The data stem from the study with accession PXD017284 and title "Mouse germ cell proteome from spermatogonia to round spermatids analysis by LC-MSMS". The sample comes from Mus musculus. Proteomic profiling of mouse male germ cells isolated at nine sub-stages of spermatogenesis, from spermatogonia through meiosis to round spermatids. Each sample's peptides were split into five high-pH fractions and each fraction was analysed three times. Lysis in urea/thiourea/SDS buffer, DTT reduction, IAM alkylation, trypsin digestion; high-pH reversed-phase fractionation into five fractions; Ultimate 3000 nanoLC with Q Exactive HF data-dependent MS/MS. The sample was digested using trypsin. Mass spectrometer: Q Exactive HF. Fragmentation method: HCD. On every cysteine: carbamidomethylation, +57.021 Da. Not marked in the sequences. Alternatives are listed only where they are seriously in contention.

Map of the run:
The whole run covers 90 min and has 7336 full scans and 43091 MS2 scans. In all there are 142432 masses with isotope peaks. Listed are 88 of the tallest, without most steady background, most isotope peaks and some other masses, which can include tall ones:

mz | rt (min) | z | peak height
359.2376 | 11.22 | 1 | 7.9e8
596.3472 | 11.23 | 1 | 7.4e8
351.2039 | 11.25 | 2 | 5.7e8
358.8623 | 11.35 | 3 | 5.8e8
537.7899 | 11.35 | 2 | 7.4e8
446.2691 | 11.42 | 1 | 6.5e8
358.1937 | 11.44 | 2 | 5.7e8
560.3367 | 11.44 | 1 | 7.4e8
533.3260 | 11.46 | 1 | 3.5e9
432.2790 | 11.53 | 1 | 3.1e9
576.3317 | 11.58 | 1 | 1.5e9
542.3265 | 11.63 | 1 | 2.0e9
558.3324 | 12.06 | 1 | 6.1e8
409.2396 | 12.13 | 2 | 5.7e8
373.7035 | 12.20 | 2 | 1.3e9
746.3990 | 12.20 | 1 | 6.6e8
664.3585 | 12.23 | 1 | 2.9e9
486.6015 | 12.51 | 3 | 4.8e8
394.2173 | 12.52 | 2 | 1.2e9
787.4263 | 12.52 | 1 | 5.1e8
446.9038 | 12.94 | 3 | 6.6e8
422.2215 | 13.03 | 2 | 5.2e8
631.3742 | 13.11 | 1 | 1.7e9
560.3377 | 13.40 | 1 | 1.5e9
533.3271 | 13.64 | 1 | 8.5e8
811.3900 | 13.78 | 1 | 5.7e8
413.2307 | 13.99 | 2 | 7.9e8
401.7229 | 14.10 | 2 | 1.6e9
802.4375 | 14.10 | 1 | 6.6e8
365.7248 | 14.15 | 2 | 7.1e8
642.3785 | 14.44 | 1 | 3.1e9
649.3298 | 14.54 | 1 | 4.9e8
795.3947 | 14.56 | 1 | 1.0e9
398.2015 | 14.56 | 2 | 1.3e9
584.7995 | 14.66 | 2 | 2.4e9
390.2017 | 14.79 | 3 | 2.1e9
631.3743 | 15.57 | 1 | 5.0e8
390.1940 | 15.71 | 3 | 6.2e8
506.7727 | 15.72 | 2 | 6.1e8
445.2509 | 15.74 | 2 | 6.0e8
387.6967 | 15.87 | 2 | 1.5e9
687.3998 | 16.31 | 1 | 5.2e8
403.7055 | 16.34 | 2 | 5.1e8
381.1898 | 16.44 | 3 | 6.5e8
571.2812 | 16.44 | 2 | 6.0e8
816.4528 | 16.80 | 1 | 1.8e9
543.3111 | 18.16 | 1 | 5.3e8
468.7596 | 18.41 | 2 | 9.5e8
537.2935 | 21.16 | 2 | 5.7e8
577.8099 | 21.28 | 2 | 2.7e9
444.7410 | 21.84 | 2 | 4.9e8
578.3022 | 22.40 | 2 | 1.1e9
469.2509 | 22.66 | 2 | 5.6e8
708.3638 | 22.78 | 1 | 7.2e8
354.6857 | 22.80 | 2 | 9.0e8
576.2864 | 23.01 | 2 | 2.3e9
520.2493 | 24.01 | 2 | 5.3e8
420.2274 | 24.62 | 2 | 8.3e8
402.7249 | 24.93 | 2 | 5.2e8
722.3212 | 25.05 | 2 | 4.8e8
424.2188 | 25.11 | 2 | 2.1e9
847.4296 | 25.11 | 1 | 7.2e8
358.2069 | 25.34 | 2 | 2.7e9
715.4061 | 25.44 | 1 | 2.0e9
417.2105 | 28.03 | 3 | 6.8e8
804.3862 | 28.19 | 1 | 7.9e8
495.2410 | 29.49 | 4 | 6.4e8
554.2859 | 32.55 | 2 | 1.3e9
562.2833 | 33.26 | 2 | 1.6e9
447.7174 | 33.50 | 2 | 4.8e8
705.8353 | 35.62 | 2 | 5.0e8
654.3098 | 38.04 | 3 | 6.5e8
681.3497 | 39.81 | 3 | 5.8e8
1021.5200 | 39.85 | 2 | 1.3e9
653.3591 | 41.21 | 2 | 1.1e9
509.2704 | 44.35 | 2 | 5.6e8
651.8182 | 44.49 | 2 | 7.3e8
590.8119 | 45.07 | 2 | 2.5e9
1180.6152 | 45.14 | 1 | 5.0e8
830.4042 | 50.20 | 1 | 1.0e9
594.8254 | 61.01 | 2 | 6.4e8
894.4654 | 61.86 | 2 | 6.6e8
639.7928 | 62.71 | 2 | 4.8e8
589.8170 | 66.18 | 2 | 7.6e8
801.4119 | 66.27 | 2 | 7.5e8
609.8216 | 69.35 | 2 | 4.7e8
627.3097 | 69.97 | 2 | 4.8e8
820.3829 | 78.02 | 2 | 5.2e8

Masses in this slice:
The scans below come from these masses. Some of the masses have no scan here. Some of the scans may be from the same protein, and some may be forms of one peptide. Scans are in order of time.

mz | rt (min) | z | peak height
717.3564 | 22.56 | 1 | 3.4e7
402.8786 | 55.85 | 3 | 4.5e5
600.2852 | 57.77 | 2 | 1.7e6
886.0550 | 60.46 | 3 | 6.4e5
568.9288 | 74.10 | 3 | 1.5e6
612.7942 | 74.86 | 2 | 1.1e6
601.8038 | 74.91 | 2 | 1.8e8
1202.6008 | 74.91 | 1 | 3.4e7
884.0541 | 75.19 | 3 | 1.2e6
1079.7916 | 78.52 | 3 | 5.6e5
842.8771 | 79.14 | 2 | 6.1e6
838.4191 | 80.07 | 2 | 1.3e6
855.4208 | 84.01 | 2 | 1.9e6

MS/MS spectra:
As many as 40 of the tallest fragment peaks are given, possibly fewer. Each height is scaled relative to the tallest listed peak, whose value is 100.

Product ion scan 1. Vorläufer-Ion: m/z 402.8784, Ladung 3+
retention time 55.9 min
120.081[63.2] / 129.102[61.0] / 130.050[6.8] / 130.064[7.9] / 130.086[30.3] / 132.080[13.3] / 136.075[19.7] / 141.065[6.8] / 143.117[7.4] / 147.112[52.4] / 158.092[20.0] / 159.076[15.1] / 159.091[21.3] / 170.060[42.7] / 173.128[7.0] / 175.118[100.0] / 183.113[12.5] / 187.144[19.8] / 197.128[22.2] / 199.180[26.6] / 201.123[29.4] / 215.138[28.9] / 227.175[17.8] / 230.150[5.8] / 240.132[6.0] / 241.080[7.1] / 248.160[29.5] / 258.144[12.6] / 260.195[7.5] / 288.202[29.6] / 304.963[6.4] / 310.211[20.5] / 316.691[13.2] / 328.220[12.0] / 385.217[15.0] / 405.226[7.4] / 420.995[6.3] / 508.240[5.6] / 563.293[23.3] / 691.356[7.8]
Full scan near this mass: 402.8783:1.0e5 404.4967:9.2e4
Ranking:
* LITLEEEMTK, probability 0.99
Protein: Protein disulfide-isomerase (P4hb, P09103)
Assigned peaks: y1-H2O+ = 129.102, y1-NH3+ = 130.086, y1+ = 147.112, a2+ = 199.180, b2+ = 227.175, y2-H2O+ = 230.150, y2+ = 248.160, b3-H2O+ = 310.211, b3+ = 328.220, y4+ = 508.240

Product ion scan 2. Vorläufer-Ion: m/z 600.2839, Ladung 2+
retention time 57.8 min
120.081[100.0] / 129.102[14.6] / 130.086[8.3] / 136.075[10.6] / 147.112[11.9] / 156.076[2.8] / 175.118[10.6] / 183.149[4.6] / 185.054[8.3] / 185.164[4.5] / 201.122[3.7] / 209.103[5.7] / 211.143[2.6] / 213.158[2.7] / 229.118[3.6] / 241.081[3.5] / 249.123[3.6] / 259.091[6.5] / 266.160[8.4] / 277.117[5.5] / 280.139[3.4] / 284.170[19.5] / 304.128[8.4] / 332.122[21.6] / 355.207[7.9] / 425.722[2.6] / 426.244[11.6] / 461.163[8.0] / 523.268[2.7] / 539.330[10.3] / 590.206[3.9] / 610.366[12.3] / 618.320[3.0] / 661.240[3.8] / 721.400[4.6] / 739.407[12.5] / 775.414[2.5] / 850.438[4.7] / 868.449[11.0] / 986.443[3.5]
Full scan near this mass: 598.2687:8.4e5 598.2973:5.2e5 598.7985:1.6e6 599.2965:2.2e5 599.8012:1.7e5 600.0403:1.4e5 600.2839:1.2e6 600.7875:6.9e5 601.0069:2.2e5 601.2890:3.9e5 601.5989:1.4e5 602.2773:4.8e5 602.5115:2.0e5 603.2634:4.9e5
Ranking:
* SN(-nh3)FEEALAAHK, probability 0.75
Protein: Protein disulfide-isomerase (P4hb, P09103), if the peptide is right
Assigned peaks: imm. F = 120.081, y1-H2O+ = 129.102, y1-NH3+ = 130.086, y1+ = 147.112, b2+ = 185.054, int(AH) = 209.103, int(EE-H2O) = 241.081, int(FE-CO) = 249.123, int(EE) = 259.091, y2-H2O+ = 266.160, int(FE) = 277.117, int(AAH) = 280.139, y2+ = 284.170, a3+ = 304.128, b3+ = 332.122, y3+ = 355.207, y8-H2O++ = 425.722, y4+ = 426.244, b4+ = 461.163, y5+ = 539.330, b5+ = 590.206, y6+ = 610.366, b6+ = 661.240, y7-H2O+ = 721.400, y7+ = 739.407, y8-H2O+ = 850.438, y8+ = 868.449

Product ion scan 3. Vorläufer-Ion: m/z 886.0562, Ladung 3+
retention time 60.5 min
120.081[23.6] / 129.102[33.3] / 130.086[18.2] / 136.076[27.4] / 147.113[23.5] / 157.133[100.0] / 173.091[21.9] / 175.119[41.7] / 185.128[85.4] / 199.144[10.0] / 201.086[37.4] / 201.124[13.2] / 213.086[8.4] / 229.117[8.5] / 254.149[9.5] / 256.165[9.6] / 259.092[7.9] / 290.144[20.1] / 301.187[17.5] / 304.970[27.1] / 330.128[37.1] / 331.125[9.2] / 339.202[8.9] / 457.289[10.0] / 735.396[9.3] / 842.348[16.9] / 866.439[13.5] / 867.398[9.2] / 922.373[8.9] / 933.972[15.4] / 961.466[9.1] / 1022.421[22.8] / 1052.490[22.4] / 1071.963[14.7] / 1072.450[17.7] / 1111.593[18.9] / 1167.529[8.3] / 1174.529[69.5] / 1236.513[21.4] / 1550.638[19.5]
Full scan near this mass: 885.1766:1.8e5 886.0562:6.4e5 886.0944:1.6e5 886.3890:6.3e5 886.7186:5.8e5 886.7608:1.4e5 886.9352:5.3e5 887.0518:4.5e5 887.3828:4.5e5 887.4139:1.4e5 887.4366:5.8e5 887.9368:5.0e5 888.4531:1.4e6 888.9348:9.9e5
Ranking:
* ALAEEVEVQDGPNDDGEMFMRPGK, carrying a sodium ion in place of a proton (+21.982 Da) at an undetermined site, probability 0.40
Protein: Cytochrome c1, heme protein, mitochondrial (Cyc1, Q9D0M3), if the peptide is right
Assigned peaks: imm. F = 120.081, y1-H2O+ = 129.102, y1-NH3+ = 130.086, y1+ = 147.113, a2+ = 157.133, int(AE-CO) = 173.091, b2+ = 185.128, int(AE) = 201.086, int(EV-CO) = 201.124, int(EV) = 229.117, b3+ = 256.165, int(EE) = 259.092, y3+ = 301.187, int(AEE) = 330.128, y4+ = 457.289, y6+ = 735.396, y7+ = 866.439, y18++ = 1022.421, y9+ = 1052.490, y19++ = 1071.963, y10+ = 1167.529, y22++ = 1236.513

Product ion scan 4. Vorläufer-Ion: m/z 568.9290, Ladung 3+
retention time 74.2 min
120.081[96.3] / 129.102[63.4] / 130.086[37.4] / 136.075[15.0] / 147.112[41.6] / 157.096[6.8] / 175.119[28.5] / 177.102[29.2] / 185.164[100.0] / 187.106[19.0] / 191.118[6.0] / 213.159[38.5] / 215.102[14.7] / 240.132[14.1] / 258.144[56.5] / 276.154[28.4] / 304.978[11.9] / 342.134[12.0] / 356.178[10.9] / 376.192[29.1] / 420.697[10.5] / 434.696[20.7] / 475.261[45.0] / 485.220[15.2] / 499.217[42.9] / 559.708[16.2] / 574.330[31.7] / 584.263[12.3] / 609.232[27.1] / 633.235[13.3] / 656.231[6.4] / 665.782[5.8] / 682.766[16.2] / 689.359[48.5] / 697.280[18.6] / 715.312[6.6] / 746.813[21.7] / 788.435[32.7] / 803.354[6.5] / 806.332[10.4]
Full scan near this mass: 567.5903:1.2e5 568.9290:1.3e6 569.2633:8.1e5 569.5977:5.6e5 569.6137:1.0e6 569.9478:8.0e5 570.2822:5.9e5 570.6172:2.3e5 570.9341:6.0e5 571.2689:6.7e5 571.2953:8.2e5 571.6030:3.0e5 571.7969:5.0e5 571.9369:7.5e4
Ranking:
* VLVGANFEEVAFDEK + a calcium ion in place of two protons (+37.947 Da) (site open), probability 0.40
Protein: Protein disulfide-isomerase (P4hb, P09103), if the peptide is right
Assigned peaks: imm. F = 120.081, y1-H2O+ = 129.102, y1-NH3+ = 130.086, y1+ = 147.112, int(VG) = 157.096, a2+ = 185.164, b2+ = 213.159, y2-H2O+ = 258.144, y2+ = 276.154, y12++ = 697.280, y13++ = 746.813, y14++ = 803.354

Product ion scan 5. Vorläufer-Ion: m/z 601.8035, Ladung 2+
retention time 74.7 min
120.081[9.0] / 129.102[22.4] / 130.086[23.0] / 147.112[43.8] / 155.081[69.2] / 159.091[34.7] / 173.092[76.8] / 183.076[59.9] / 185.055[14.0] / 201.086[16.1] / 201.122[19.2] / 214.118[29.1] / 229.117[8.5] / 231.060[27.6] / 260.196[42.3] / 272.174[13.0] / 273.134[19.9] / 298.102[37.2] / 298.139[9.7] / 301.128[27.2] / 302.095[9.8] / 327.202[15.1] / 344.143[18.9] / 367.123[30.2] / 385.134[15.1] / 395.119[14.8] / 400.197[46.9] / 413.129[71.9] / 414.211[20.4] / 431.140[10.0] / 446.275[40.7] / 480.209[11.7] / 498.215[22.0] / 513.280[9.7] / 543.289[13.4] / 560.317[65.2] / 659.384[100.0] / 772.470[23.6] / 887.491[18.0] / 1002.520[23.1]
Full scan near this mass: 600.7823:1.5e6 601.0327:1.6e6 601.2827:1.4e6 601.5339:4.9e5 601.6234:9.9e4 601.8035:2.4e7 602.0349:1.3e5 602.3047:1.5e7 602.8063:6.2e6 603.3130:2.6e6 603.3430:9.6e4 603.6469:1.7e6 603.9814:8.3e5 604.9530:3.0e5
Ranking:
* EADDIVNWLK, probability 0.99
Protein: Protein disulfide-isomerase (P4hb, P09103)
Assigned peaks: y1-H2O+ = 129.102, y1-NH3+ = 130.086, y1+ = 147.112, imm. W = 159.091, a2+ = 173.092, b2-H2O+ = 183.076, b2+ = 201.086, int(DI-CO) = 201.122, int(VN) = 214.118, int(DI) = 229.117, int(DD) = 231.060, y2+ = 260.196, int(NW-CO) = 273.134, b3-H2O+ = 298.102, int(NW) = 301.128, int(ADD) = 302.095, int(IVN) = 327.202, int(DDI) = 344.143, int(VNW) = 400.197, b4-H2O+ = 413.129, int(NWL) = 414.211, b4+ = 431.140, y3+ = 446.275, int(IVNW) = 513.280, y4-NH3+ = 543.289, y4+ = 560.317, y5+ = 659.384, y6+ = 772.470, y7+ = 887.491, y8+ = 1002.520

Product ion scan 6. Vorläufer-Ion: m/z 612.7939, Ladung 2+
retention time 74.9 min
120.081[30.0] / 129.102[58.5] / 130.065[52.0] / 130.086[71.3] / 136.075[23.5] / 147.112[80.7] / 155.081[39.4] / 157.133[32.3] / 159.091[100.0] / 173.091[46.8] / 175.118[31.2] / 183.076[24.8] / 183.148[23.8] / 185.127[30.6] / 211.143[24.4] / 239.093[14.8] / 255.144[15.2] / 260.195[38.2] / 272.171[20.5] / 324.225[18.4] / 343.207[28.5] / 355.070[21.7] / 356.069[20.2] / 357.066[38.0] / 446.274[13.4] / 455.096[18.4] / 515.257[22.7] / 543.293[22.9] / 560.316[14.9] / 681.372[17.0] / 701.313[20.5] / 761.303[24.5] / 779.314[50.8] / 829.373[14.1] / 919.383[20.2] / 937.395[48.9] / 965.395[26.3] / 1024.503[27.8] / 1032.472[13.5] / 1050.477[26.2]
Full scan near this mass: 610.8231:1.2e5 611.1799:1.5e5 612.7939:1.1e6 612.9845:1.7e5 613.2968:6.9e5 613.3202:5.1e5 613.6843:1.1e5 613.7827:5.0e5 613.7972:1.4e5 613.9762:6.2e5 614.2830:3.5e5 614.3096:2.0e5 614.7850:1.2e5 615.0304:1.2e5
Against scan 5, this peptide measures about 21.98 Da heavier. Recurring here: that scan's y1+, y2+, y3+ and y4+. Shifted by that mass: that scan's y8+ to 1024.503.
Ranking:
* EADDIVNWLK with a sodium ion in place of a proton (+21.982 Da); the site is not settled, probability 0.90
Protein: Protein disulfide-isomerase (P4hb, P09103)
Assigned peaks: y1-H2O+ = 129.102, y1-NH3+ = 130.086, y1+ = 147.112, imm. W = 159.091, a2+ = 173.091, b2-H2O+ = 183.076, y2+ = 260.195, y3+ = 446.274, y4-NH3+ = 543.293, y4+ = 560.316, b7-H2O+ = 761.303, b7+ = 779.314, a8+ = 937.395, b8+ = 965.395, y8+ = 1024.503

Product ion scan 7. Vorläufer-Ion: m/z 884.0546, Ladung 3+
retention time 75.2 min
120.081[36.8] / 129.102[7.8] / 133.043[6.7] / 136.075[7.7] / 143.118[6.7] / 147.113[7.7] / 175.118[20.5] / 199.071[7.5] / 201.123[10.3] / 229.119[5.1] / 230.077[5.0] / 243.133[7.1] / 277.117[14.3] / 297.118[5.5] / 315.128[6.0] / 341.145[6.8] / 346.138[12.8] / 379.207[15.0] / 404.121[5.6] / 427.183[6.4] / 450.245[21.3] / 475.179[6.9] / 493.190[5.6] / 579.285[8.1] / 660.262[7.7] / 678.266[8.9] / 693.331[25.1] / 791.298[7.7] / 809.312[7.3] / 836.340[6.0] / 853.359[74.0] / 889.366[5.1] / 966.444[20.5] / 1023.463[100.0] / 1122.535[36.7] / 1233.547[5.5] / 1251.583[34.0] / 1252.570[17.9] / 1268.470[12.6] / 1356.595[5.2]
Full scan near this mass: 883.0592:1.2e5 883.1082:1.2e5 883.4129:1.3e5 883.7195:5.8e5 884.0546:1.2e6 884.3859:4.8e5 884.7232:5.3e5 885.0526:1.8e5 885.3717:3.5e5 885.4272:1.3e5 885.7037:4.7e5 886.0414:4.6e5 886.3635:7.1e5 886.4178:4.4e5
Ranking: no confident match

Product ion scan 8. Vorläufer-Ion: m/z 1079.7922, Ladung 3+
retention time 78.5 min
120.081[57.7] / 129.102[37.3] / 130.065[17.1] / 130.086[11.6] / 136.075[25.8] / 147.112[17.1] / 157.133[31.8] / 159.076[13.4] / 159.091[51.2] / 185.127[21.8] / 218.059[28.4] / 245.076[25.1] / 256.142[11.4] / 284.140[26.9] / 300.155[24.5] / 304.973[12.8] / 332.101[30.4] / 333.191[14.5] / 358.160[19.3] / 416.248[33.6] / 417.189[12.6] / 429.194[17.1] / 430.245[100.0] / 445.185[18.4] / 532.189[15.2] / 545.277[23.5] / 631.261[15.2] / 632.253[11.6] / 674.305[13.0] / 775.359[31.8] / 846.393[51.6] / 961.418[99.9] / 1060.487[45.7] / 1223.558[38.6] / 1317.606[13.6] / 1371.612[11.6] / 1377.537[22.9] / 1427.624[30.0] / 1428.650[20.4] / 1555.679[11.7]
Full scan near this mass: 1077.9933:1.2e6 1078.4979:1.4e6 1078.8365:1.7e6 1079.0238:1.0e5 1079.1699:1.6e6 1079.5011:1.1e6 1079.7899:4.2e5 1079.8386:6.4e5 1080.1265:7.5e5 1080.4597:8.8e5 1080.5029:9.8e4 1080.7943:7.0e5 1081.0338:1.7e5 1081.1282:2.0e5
Ranking:
* GCNIKGEDDSWDFGTGAGFYVN(deam)ATEDPWK, probability 0.99
Protein: S-formylglutathione hydrolase (Esd, Q9R0P3)
Assigned peaks: imm. F = 120.081, y1-H2O+ = 129.102, y1-NH3+ = 130.086, imm. Y = 136.075, y1+ = 147.112, int(GT) = 159.076, imm. W = 159.091, b2+ = 218.059, int(ED) = 245.076, int(PW-CO) = 256.142, int(PW) = 284.140, b3+ = 332.101, y2+ = 333.191, a4+ = 417.189, y3+ = 430.245, b4+ = 445.185, y4+ = 545.277, y5+ = 674.305, y6+ = 775.359, y7+ = 846.393, y8+ = 961.418, y9+ = 1060.487, y10+ = 1223.558, b12+ = 1377.537, y12+ = 1427.624, y14+ = 1555.679

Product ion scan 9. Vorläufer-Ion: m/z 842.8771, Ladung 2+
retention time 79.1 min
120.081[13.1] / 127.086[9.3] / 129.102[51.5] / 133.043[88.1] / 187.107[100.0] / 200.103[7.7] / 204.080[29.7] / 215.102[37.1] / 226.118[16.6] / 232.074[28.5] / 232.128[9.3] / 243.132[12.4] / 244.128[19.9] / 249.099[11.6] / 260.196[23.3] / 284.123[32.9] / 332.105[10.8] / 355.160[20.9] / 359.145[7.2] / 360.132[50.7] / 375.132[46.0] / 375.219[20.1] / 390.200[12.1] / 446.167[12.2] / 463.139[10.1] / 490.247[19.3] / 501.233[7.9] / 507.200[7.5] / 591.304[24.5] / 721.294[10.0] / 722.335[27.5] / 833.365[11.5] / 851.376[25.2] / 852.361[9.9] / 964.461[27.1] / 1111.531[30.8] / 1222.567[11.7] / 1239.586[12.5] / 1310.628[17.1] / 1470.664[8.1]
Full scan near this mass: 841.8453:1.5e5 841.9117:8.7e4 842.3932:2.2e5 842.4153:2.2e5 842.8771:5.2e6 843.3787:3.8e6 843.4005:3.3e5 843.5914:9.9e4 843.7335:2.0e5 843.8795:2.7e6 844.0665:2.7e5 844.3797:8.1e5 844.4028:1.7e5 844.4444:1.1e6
Ranking:
* DVCAQFLEMTDDKL, probability 0.99
Protein: WD repeat domain phosphoinositide-interacting protein 3 (Wdr45b, Q9CR39)
Assigned peaks: imm. F = 120.081, imm. C(cam) = 133.043, a2+ = 187.107, int(AQ) = 200.103, int(CA-CO) = 204.080, b2+ = 215.102, int(CA) = 232.074, int(LE) = 243.132, int(DK) = 244.128, y2+ = 260.196, int(TDD) = 332.105, int(CAQ) = 360.132, b3+ = 375.132, y3+ = 375.219, int(FLE) = 390.200, b4+ = 446.167, y4+ = 490.247, int(CAQF) = 507.200, y5+ = 591.304, b6+ = 721.294, y6+ = 722.335, y7-H2O+ = 833.365, y7+ = 851.376, y8+ = 964.461, y9+ = 1111.531, y10-NH3+ = 1222.567, y10+ = 1239.586, y11+ = 1310.628, y12+ = 1470.664

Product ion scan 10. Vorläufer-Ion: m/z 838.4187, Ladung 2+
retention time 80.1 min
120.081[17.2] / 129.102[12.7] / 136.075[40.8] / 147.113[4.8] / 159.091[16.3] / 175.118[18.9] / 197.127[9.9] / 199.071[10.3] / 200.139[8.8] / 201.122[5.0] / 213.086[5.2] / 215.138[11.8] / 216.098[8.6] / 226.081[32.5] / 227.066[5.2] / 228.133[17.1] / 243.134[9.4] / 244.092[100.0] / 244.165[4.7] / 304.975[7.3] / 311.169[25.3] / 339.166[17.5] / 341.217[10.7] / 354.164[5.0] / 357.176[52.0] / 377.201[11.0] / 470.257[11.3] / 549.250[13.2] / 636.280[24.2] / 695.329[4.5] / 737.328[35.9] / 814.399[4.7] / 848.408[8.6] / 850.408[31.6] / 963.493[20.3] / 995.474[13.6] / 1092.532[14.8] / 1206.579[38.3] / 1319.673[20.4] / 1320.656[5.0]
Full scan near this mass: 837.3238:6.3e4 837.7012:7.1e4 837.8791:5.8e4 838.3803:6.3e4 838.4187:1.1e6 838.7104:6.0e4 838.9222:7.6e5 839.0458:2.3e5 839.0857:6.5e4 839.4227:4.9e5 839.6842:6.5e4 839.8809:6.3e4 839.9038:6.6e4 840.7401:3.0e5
Ranking:
* ENIINELLTSGDTEK, probability 0.99
Protein: FAST kinase domain-containing protein 2, mitochondrial (Fastkd2, Q922E6)
Assigned peaks: y1-H2O+ = 129.102, y1+ = 147.113, int(LT-H2O) = 197.127, int(NI-CO) = 200.139, int(LT) = 215.138, a2+ = 216.098, b2-H2O+ = 226.081, b2-NH3+ = 227.066, int(NI) = 228.133, int(EL) = 243.134, b2+ = 244.092, b3-H2O+ = 339.166, int(NII) = 341.217, b3+ = 357.176, y3+ = 377.201, b4+ = 470.257, y5+ = 549.250, y6+ = 636.280, b6-H2O+ = 695.329, y7+ = 737.328, y8+ = 850.408, y9+ = 963.493, y10+ = 1092.532, y11+ = 1206.579, y12+ = 1319.673

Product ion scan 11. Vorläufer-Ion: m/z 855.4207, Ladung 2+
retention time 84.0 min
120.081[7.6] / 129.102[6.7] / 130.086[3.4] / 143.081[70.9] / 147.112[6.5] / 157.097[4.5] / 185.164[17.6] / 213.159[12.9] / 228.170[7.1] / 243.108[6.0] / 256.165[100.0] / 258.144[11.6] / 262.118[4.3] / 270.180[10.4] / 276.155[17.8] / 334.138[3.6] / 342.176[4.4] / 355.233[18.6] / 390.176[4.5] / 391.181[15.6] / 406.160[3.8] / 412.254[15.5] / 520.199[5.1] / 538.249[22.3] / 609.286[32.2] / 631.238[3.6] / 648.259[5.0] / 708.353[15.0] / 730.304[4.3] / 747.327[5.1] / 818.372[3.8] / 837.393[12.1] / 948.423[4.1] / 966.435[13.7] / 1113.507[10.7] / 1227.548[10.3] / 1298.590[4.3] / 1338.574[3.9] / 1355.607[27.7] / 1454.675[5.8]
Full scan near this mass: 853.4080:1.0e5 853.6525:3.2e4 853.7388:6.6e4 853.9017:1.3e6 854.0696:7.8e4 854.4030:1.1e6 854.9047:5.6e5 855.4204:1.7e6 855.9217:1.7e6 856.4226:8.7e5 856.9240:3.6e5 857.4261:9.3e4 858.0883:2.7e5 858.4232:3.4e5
Ranking:
* (carb)-VLVGANFEEVAFDEK, probability 0.90
Protein: Protein disulfide-isomerase (P4hb, P09103)
Assigned peaks: imm. F = 120.081, y1-H2O+ = 129.102, y1-NH3+ = 130.086, b1+ = 143.081, y1+ = 147.112, int(VG) = 157.097, int(LV-CO) = 185.164, int(LV) = 213.159, a2+ = 228.170, int(GAN) = 243.108, b2+ = 256.165, y2-H2O+ = 258.144, int(NF) = 262.118, int(LVG) = 270.180, y2+ = 276.155, int(AFD) = 334.138, int(VGAN) = 342.176, b3+ = 355.233, int(GANF) = 390.176, y3+ = 391.181, int(FEE) = 406.160, b4+ = 412.254, int(NFEE) = 520.199, y4+ = 538.249, y5+ = 609.286, y6+ = 708.353, y7+ = 837.393, y8-H2O+ = 948.423, y8+ = 966.435, y9+ = 1113.507, y10+ = 1227.548, y11+ = 1298.590, y12-NH3+ = 1338.574, y12+ = 1355.607, y13+ = 1454.675

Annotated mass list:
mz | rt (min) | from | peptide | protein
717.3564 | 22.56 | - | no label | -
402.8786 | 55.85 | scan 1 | LITLEEEMTK | P4hb
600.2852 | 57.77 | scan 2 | SN(-nh3)FEEALAAHK (uncertain) | P4hb, if the peptide is right
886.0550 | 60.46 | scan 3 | ALAEEVEVQDGPNDDGEMFMRPGK with a sodium ion in place of a proton (+21.982 Da) (unlocalised) (only a guess) | Cyc1, if the peptide is right
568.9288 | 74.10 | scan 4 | VLVGANFEEVAFDEK plus a calcium ion in place of two protons (+37.947 Da), site not determined (only a guess) | P4hb, if the peptide is right
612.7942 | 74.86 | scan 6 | EADDIVNWLK with a sodium ion in place of a proton (+21.982 Da) (unlocalised) | P4hb
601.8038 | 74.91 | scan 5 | EADDIVNWLK | P4hb
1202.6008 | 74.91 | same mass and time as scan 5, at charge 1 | EADDIVNWLK | P4hb
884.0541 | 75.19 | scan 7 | no label | -
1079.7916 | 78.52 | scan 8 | GCNIKGEDDSWDFGTGAGFYVN(deam)ATEDPWK | Esd
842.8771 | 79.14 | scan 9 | DVCAQFLEMTDDKL | Wdr45b
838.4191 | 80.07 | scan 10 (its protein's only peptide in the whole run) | ENIINELLTSGDTEK | Fastkd2 (rests on one peptide)
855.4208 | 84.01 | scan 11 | (carb)-VLVGANFEEVAFDEK | P4hb

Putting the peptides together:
- Scans 1, 5, 6 and 11: 3 peptides of Protein disulfide-isomerase (P4hb, P09103). These scans cover residues 123-132, 319-328 and 373-387 of its 509 residues. Scans 2 and 4 may belong here too.